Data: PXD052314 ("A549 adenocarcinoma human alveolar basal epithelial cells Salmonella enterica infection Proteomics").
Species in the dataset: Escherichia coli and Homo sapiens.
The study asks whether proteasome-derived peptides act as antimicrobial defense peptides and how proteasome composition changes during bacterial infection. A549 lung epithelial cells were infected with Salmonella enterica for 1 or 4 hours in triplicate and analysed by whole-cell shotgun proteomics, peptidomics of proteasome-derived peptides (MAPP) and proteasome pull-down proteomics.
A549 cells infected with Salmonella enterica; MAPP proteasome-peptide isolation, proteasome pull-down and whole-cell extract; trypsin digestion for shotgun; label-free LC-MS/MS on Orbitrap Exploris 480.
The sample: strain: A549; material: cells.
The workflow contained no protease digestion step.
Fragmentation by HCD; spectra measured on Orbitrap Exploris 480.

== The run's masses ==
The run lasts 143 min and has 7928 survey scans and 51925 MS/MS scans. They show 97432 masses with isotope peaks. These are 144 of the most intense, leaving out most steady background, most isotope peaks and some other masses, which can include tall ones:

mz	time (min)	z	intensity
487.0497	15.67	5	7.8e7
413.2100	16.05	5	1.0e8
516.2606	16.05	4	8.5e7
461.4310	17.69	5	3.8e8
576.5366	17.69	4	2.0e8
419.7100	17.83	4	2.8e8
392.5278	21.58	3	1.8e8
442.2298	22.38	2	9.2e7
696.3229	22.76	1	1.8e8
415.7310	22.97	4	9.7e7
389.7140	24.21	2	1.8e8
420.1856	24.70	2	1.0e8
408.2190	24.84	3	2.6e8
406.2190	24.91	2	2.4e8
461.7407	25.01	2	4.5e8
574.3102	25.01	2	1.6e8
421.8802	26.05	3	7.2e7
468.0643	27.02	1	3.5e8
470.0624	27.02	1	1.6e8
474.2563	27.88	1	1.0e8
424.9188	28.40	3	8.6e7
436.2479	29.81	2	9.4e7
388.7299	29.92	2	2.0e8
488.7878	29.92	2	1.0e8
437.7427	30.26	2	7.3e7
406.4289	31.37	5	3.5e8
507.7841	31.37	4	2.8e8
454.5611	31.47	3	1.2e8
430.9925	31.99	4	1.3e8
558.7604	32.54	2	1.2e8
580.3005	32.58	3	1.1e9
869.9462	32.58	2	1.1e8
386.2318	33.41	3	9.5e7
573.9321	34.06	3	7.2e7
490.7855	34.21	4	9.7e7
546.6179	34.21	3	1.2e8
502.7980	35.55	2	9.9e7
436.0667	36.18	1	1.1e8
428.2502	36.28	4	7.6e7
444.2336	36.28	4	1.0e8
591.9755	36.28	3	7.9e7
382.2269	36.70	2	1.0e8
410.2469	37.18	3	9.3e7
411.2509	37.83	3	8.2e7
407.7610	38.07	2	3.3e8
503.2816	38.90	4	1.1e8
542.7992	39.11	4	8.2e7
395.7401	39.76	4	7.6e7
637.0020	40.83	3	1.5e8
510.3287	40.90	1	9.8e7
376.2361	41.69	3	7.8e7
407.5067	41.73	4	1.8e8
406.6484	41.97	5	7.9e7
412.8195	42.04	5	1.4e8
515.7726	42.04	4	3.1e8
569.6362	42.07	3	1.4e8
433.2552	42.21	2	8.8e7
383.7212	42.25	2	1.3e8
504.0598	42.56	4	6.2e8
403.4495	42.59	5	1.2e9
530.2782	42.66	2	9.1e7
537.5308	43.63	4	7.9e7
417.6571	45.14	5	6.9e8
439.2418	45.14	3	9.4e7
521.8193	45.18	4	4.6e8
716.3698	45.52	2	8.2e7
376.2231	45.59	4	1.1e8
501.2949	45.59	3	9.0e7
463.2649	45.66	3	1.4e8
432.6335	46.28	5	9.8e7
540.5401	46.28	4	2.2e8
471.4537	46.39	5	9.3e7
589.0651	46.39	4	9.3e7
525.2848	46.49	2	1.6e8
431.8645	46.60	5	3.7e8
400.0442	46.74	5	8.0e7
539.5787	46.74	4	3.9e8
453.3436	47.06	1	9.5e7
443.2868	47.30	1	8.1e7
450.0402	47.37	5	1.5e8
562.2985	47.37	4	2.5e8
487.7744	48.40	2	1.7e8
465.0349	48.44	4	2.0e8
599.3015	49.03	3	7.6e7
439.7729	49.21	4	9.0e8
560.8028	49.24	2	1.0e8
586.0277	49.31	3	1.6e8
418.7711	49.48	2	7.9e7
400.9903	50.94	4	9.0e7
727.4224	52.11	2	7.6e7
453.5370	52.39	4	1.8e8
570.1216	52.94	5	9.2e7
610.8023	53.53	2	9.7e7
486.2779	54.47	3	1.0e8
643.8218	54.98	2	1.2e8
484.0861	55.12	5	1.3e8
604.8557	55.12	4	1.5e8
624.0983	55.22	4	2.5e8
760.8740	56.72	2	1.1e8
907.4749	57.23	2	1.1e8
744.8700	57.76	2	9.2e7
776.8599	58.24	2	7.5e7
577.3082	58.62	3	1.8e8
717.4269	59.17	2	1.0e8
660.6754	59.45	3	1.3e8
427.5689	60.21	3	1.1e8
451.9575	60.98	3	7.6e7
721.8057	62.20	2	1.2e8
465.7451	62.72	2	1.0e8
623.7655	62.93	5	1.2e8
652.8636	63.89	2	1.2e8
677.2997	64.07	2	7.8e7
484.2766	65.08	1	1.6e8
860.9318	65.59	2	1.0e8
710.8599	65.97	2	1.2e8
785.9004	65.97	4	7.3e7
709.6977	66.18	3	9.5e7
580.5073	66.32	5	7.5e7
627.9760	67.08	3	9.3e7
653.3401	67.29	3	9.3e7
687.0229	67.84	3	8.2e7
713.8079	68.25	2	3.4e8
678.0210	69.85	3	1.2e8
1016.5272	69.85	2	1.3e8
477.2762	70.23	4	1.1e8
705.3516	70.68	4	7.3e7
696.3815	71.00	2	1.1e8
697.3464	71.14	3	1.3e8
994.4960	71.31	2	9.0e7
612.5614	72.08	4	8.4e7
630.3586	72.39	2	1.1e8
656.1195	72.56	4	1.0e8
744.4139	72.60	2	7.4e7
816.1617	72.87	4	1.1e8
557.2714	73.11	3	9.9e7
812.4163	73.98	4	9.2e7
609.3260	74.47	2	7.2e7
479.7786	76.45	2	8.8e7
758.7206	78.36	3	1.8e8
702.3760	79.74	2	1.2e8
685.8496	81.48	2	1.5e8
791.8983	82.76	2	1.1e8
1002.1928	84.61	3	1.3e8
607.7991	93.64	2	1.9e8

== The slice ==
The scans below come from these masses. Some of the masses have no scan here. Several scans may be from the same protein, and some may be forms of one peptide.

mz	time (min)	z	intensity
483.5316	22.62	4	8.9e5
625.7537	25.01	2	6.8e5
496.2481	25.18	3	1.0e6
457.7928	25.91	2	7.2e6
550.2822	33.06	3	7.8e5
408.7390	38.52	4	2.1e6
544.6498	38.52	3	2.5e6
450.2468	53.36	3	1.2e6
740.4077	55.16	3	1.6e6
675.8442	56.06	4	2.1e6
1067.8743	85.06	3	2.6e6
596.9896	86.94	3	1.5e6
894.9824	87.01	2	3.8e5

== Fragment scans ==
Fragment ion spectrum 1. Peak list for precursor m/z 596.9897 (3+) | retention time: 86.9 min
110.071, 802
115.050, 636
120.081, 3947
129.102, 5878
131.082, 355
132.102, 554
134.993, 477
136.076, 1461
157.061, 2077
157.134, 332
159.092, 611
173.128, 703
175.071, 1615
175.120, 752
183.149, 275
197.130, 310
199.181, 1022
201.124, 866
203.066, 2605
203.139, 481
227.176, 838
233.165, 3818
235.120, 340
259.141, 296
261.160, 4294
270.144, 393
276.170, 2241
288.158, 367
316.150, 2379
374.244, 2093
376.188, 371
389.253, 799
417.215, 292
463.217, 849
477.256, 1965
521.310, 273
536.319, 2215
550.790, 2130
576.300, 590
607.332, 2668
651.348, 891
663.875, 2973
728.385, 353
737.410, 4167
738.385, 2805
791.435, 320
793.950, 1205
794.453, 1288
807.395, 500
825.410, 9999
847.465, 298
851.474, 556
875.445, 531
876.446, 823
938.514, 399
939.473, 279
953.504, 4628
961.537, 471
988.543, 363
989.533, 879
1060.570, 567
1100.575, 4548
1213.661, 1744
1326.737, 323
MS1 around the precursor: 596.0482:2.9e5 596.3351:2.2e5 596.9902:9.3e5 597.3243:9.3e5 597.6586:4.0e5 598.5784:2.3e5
Ions assigned:
- y(1) +R, 175.120
- y(2) +T, 276.170
- y(3) +I, 389.253
- y(4) +F, 536.319
- y(5) +D, 651.348
- y(6) +S, 738.385
- y(7) +S, 825.410
- y(8) +K, 953.504
- y(8)²⁺, 477.256
- y(9) +F, 1100.575
- y(9)²⁺, 550.790
- y(10) +L, 1213.661
- y(10)²⁺, 607.332
- y(11) +L, 1326.737
- y(11)²⁺, 663.875
- y(12)²⁺ +F, 737.410
- y(13)²⁺ +I, 793.950
- b(2) +SD, 203.066
- b(3) +I, 316.150
- b(4) +F, 463.217
- b(5) +L, 576.300
- y(2)-NH3, 259.141
- y(7)-H2O, 807.395
- a(2), 175.071
- a(3), 288.158
- LL-CO internal, 199.181
- LL internal, 227.176
- IF-CO internal, 233.165
- IF internal, 261.160
- IFL internal, 374.244
- DIF internal, 376.188
- FLLF internal, 521.310
- imm(F), 120.081
- y(13)²⁺ M+1, 794.453
Best candidate: SDIFLLFKSSDFITR
Probability correct: 0.99
Source protein: Translation initiation factor eIF2 assembly protein (CDC123, O75794)

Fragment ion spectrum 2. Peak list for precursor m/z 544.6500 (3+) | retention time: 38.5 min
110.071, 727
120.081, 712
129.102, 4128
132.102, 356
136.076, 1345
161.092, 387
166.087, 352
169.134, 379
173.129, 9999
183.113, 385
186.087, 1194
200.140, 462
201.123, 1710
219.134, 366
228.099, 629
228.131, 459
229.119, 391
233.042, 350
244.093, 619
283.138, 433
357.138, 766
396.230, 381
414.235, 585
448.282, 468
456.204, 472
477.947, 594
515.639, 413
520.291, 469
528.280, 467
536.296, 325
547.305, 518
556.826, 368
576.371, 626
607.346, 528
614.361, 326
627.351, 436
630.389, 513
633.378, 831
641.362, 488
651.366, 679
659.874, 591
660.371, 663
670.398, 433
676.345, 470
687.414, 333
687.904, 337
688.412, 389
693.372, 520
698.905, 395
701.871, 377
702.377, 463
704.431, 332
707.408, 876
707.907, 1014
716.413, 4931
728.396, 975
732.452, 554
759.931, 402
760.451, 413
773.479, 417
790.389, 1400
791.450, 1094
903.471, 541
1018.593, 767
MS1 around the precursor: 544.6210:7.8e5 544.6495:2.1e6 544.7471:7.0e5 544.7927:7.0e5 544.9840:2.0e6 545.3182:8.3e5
Ions assigned:
- y(1) +I, 132.102
- y(2) +S, 219.134
- y(4) +KT, 448.282
- y(5) +K, 576.371
- y(6) +Q, 704.431
- y(7)²⁺ +S, 396.230
- y(9) +NL, 1018.593
- y(11)²⁺ +KI, 630.389
- y(12)²⁺ +D, 687.904
- y(13)²⁺ +G, 716.413
- y(13)³⁺, 477.947
- y(14)³⁺ +L, 515.639
- b(2) +SL, 201.123
- b(7), 728.396
- b(13)²⁺, 707.408
- y(6)-NH3, 687.414
- y(13)-NH3²⁺, 707.907
- b(2)-H2O, 183.113
- a(2), 173.129
- LGDK internal, 414.235
- y(12)²⁺ M+1, 688.412
Best candidate: SLGDKINLSQKKTSI
Probability correct: 0.99
Source protein: Coatomer subunit beta (COPB1, P53618)
Likely also present: ANINEIRQM [z=2] - b(2) 186.087, y(4) 547.305, y(5) 676.345, y(6) 790.389, y(7) 903.471

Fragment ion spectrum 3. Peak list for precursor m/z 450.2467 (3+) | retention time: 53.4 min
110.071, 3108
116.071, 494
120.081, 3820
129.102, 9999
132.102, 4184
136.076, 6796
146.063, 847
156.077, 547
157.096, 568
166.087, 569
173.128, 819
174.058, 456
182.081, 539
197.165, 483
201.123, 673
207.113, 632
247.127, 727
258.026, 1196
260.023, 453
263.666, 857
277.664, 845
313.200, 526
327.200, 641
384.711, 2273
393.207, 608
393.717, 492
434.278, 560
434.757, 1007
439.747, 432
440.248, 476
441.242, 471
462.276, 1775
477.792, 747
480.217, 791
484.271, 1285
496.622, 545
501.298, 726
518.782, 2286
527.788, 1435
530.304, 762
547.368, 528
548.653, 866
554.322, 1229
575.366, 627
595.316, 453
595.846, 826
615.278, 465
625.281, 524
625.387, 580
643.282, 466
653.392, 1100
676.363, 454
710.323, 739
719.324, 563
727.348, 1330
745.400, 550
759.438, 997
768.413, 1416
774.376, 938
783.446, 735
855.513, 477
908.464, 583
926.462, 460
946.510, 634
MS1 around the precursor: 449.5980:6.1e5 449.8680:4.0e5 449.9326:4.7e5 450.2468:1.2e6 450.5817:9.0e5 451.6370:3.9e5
Ions assigned:
- y(1) +L, 132.102
- y(7), 774.376
- b(4), 462.276
- b(5) +L, 575.366
- b(7) +PS, 759.438
- b(9)²⁺ +HA, 484.271
- b(10)²⁺ +S, 527.788
- b(8)-H2O²⁺, 439.747
- b(8)-NH3²⁺, 440.248
- b(10)-H2O²⁺, 518.782
- a(4), 434.278
- PSHAS internal, 480.217
- PSHASY internal, 643.282
- imm(H), 110.071
- imm(Y), 136.076
Best candidate: KYGLLPSHASYL
Probability correct: 0.99
Source protein: Threonylcarbamoyl-AMP synthase (YRDC, Q86U90)

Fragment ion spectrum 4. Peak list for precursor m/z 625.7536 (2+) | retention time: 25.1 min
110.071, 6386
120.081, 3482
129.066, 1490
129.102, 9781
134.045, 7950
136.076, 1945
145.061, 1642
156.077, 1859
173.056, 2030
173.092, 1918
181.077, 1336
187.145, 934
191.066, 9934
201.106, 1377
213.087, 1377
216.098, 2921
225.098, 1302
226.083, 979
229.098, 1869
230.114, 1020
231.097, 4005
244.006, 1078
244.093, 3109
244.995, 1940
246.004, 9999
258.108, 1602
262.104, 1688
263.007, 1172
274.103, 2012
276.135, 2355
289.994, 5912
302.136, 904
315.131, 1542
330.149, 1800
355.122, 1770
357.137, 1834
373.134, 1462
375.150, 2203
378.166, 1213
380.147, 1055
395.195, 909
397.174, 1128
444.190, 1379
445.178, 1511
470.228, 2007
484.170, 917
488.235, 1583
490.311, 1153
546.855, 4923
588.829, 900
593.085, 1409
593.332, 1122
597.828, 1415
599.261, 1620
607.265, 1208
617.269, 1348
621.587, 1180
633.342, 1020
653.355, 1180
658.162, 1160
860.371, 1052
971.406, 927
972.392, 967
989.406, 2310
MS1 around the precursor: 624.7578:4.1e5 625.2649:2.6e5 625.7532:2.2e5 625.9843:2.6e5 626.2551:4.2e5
Ions assigned:
- y(1) +D, 134.045
- y(2) +G, 191.066
- y(3) +A, 262.104
- b(2) +SG, 145.061
- b(3) +E, 274.103
- b(4) +T, 375.150
- b(5) +L, 488.235
- b(8) +EEN, 860.371
- b(9) +E, 989.406
- y(2)-H2O, 173.056
- y(3)-H2O, 244.093
- y(4)-H2O, 373.134
- b(4)-H2O, 357.137
- b(5)-H2O, 470.228
- b(6)-H2O, 599.261
- EAG internal, 258.108
- NEA internal, 315.131
Best candidate: SGETLEENEAGD
Probability correct: 0.99
Source protein: Proliferation-associated protein 2G4 (PA2G4, Q9UQ80)

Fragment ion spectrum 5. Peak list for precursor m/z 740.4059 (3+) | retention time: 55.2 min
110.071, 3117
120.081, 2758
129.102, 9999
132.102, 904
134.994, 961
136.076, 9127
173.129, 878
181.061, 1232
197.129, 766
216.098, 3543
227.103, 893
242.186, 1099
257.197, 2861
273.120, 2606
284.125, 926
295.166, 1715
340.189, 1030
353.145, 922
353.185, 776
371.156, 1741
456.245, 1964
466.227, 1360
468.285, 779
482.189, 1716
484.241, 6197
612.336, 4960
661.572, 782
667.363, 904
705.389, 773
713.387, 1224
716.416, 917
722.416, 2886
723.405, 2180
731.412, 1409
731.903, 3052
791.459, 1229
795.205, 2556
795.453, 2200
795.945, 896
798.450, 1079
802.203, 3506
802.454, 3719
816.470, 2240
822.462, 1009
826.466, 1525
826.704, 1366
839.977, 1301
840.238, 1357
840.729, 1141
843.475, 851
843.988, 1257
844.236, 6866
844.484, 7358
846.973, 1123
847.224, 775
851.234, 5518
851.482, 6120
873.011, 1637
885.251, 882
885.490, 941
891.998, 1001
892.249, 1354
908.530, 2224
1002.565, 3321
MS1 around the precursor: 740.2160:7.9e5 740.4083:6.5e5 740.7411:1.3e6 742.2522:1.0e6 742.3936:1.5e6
Ions assigned:
- y(1) +I, 132.102
- y(7), 791.459
- y(13)²⁺, 716.416
- y(15)²⁺ +SL, 816.470
- y(16)²⁺ +L, 873.011
- y(17)²⁺ +A, 908.530
- y(19)²⁺ +GM, 1002.565
- b(2) +SQ, 216.098
- b(3) +G, 273.120
Best candidate: SQGMALSLGDKINLSQKKTSI
Probability correct: 0.90
Source protein: Coatomer subunit beta (COPB1, P53618)

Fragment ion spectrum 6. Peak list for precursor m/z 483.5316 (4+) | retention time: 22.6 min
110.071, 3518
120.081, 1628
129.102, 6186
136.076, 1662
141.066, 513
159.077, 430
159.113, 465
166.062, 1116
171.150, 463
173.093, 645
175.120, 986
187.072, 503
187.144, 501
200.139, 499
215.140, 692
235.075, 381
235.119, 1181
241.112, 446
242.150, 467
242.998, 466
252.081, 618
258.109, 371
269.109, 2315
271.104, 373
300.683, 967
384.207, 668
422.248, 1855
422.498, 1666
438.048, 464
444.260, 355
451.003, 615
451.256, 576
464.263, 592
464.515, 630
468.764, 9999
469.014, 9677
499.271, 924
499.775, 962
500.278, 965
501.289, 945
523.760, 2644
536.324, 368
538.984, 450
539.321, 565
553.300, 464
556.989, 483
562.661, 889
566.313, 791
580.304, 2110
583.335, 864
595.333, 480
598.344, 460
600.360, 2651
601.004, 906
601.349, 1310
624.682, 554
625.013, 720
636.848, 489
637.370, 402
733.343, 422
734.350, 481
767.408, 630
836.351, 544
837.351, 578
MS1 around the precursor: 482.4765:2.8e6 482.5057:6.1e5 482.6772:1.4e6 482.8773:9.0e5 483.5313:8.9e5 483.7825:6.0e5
Ions assigned: -
Best candidate: no confident match

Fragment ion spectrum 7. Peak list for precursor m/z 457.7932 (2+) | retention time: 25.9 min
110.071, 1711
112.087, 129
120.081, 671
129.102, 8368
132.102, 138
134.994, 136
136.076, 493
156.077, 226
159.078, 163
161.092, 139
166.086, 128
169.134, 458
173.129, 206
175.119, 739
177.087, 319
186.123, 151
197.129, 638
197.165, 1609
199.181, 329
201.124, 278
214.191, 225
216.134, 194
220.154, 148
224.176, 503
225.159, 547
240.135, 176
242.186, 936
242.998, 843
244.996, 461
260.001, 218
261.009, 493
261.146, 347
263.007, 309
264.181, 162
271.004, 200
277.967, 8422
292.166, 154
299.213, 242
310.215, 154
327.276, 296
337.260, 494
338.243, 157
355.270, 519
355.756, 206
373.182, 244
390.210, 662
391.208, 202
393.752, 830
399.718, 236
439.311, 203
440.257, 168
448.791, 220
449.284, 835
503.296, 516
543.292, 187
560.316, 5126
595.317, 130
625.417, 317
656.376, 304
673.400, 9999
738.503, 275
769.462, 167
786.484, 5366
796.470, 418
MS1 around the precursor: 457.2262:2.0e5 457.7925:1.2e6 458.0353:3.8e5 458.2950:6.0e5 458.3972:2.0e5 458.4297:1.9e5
Ions assigned:
- y(1) +R, 175.119
- y(3) +SQ, 390.210
- y(4) +I, 503.296
- y(5) +G, 560.316
- y(6) +I, 673.400
- y(7) +L, 786.484
- b(2) +KL, 242.186
- b(3) +I, 355.270
- y(3)-NH3, 373.182
- y(5)-NH3, 543.292
- y(6)-NH3, 656.376
- y(7)-NH3, 769.462
- b(2)-H2O, 224.176
- b(2)-NH3, 225.159
- b(3)-H2O, 337.260
- b(3)-NH3, 338.243
- a(2), 214.191
- a(3), 327.276
- precursor-H2O²⁺, 448.791
- precursor-NH3²⁺, 449.284
- IS-CO internal, 173.129
- IS internal, 201.124
- imm(R-NH3), 112.087
Best candidate: KLIGISQR
Probability correct: 0.99
Source protein: Translation initiation factor eIF2 assembly protein (CDC123, O75794)

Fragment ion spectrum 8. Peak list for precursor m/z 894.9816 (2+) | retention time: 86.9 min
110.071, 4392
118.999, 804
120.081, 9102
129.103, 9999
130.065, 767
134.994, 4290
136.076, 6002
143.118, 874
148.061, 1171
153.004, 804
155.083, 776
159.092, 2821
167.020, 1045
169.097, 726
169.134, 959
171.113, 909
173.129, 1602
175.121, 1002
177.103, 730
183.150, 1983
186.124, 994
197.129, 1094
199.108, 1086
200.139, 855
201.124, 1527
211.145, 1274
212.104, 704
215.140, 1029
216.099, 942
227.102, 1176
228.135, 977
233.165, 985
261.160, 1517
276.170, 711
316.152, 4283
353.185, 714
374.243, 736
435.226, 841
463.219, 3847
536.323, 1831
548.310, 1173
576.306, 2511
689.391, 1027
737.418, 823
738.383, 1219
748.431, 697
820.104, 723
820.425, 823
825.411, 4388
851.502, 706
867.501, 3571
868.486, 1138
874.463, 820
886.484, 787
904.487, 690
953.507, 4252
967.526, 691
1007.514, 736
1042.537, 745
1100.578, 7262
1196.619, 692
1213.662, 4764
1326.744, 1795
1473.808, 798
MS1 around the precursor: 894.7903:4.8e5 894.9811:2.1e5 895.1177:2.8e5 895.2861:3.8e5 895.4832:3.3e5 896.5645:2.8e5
The same neutral mass as scan 1, in a different charge state and at about the same time. Shared peaks include scan 1's y(4), y(6), y(7), y(8), y(9), y(10), y(11) and y(12)²⁺.
Ions assigned:
- y(1) +R, 175.121
- y(2) +T, 276.170
- y(4) +FI, 536.323
- y(6) +SD, 738.383
- y(7) +S, 825.411
- y(8) +K, 953.507
- y(9) +F, 1100.578
- y(10) +L, 1213.662
- y(11) +L, 1326.744
- y(12) +F, 1473.808
- y(12)²⁺, 737.418
- b(3) +SDI, 316.152
- b(4) +F, 463.219
- b(5) +L, 576.306
- b(6) +L, 689.391
- y(10)-NH3, 1196.619
- a(4), 435.226
- a(5), 548.310
- precursor-NH3²⁺, 886.484
- IT-H2O internal, 197.129
- IT internal, 215.140
- IF-CO internal, 233.165
- IF internal, 261.160
- IFL internal, 374.243
- imm(F), 120.081
Best candidate: SDIFLLFKSSDFITR
Probability correct: 0.95
Source protein: Translation initiation factor eIF2 assembly protein (CDC123, O75794)

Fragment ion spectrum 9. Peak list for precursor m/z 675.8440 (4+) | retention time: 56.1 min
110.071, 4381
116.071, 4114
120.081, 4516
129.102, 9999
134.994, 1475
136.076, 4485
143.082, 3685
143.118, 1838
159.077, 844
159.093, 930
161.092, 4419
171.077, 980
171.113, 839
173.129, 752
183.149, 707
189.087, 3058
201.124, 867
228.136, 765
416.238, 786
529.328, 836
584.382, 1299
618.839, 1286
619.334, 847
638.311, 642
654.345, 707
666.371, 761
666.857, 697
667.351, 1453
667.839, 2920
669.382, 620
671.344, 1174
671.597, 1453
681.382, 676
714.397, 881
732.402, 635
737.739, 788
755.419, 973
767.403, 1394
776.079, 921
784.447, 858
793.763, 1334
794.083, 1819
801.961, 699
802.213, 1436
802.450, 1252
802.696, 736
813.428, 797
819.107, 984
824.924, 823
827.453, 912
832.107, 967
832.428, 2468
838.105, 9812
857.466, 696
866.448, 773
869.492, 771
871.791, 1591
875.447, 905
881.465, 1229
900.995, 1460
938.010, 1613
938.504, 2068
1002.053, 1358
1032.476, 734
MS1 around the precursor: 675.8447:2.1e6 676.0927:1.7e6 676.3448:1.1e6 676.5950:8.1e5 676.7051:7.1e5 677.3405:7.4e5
Ions assigned:
- y(8), 1032.476
- y(12)²⁺, 767.403
- y(13)²⁺ +D, 824.924
- y(14)²⁺ +I, 881.465
- y(15)²⁺ +L, 938.010
- y(16)²⁺ +K, 1002.053
- y(18)³⁺ +AH, 737.739
- y(19)³⁺ +D, 776.079
- y(20)³⁺ +E, 819.107
- y(21)³⁺ +G, 838.105
- y(22)³⁺ +T, 871.791
- b(2) +ST, 189.087
- b(19)³⁺, 732.402
- b(2)-H2O, 171.077
- a(2), 161.092
- precursor-H2O⁴⁺, 671.344
- precursor-NH3⁴⁺, 671.597
- imm(H), 110.071
- imm(F), 120.081
- y(15)²⁺ M+1, 938.504
Best candidate: STGEDAHKLIDFLKLKRNQQEDD
Probability correct: 0.99
Source protein: Translation initiation factor eIF2 assembly protein (CDC123, O75794)

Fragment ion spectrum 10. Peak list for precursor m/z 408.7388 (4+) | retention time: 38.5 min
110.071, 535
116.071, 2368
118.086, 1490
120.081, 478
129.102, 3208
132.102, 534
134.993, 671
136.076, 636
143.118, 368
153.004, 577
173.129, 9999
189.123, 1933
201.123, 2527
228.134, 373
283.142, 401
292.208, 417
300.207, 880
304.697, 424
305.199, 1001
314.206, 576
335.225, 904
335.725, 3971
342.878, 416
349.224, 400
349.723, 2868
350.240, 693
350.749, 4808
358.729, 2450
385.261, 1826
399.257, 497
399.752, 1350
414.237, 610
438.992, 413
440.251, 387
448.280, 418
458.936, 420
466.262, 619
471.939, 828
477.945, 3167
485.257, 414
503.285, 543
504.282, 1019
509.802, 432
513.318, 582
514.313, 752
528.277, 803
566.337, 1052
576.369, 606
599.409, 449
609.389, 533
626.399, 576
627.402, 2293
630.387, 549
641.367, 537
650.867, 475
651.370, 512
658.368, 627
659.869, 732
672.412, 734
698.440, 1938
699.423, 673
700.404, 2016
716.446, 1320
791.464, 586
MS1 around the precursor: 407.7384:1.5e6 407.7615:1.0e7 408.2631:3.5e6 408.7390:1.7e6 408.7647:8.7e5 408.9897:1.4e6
The same neutral mass as scan 2, in a different charge state and at about the same time. The peaks in common include that scan's b(2), y(1), y(4), y(5), y(11)²⁺ and y(13)³⁺.
Ions assigned:
- y(1) +I, 132.102
- y(4) +KTS, 448.280
- y(5) +K, 576.369
- y(7) +SQ, 791.464
- y(9)²⁺ +NL, 509.802
- y(10)²⁺ +I, 566.337
- y(11)²⁺ +K, 630.387
- y(12)³⁺ +D, 458.936
- y(13)³⁺ +G, 477.945
- b(2) +SL, 201.123
- b(13)³⁺, 471.939
- a(2), 173.129
- LGDK internal, 414.237
Best candidate: SLGDKINLSQKKTSI
Probability correct: 0.99
Source protein: Coatomer subunit beta (COPB1, P53618)

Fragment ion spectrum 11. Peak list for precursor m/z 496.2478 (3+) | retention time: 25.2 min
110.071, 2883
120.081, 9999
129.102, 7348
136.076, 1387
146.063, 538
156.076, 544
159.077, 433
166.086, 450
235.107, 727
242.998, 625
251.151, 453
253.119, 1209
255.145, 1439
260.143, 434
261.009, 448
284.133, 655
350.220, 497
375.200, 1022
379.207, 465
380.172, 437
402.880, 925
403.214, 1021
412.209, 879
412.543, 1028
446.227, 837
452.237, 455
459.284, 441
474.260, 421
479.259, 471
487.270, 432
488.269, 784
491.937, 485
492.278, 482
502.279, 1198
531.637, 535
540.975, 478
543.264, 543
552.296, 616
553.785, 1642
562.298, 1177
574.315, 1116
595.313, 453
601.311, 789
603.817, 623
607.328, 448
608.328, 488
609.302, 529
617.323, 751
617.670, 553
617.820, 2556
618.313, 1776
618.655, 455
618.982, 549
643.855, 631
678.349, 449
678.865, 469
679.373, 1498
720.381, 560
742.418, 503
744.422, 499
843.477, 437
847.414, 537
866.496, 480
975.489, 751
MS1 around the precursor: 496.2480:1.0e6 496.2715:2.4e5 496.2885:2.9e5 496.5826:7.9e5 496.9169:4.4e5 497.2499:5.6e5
Ions assigned:
- y(2) +FS, 253.119
- y(11)²⁺, 678.349
- b(2) +MK, 260.143
- b(7), 866.496
- b(8)²⁺ +H, 502.279
- b(9)²⁺ +C, 553.785
- b(10)²⁺ +Q, 617.820
- y(2)-H2O, 235.107
- b(10)-NH3²⁺, 609.302
- HVL internal, 350.220
- EHVL internal, 479.259
- imm(H), 110.071
- imm(F), 120.081
Best candidate: MKKEHVLHCQFS
Probability correct: 0.99
Source protein: Translation initiation factor eIF2 assembly protein (CDC123, O75794)

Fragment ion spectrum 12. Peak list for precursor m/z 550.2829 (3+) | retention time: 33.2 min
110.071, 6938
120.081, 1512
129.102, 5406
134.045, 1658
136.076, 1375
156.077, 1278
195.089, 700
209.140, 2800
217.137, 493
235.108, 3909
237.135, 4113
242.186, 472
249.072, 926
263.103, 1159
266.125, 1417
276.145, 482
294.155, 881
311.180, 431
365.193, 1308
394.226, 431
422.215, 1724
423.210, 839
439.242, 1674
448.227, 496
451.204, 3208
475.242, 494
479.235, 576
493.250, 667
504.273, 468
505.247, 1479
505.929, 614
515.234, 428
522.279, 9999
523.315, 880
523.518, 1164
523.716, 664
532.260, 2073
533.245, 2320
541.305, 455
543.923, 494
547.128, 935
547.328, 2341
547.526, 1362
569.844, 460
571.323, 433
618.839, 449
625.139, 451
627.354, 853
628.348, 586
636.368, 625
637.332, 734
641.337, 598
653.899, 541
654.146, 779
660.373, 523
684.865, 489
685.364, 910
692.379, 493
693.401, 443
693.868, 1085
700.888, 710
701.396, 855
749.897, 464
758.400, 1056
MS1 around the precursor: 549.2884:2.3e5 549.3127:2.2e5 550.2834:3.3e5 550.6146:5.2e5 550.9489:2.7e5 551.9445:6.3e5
Ions assigned:
- y(1) +D, 134.045
- y(2) +D, 249.072
- y(10)²⁺, 637.332
- y(11)²⁺ +L, 693.868
- b(2) +DF, 263.103
- b(10)²⁺, 636.368
- b(11)²⁺ +E, 700.888
- b(12)²⁺ +D, 758.400
- y(11)-H2O²⁺, 684.865
- y(11)-NH3²⁺, 685.364
- b(10)-H2O²⁺, 627.354
- b(11)-NH3²⁺, 692.379
- a(2), 235.108
- imm(F), 120.081
Best candidate: DFLKLKRNQQEDD
Probability correct: 0.90
Source protein: Translation initiation factor eIF2 assembly protein (CDC123, O75794)

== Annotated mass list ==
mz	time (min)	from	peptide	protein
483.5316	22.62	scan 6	no label	-
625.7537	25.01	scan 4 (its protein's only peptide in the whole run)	SGETLEENEAGD	PA2G4 (rests on one peptide)
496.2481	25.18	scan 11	MKKEHVLHCQFS	CDC123
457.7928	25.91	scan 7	KLIGISQR	CDC123
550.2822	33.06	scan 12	DFLKLKRNQQEDD	CDC123
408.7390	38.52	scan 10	SLGDKINLSQKKTSI	COPB1
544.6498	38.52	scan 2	SLGDKINLSQKKTSI	COPB1
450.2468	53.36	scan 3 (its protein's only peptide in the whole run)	KYGLLPSHASYL	YRDC (rests on one peptide)
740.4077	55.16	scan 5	SQGMALSLGDKINLSQKKTSI	COPB1
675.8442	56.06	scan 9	STGEDAHKLIDFLKLKRNQQEDD	CDC123
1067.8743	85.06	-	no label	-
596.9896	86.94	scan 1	SDIFLLFKSSDFITR	CDC123
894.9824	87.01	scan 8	SDIFLLFKSSDFITR	CDC123

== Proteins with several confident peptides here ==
- Scans 1, 7, 8, 9, 11 and 12: 5 peptides of Translation initiation factor eIF2 assembly protein (CDC123, O75794). These scans cover residues 1-12, 128-142, 186-193 and 314-336 of its 336 residues.
- Scans 2, 5 and 10: 2 peptides of Coatomer subunit beta (COPB1, P53618). These scans cover residues 933-953 of its 953 residues.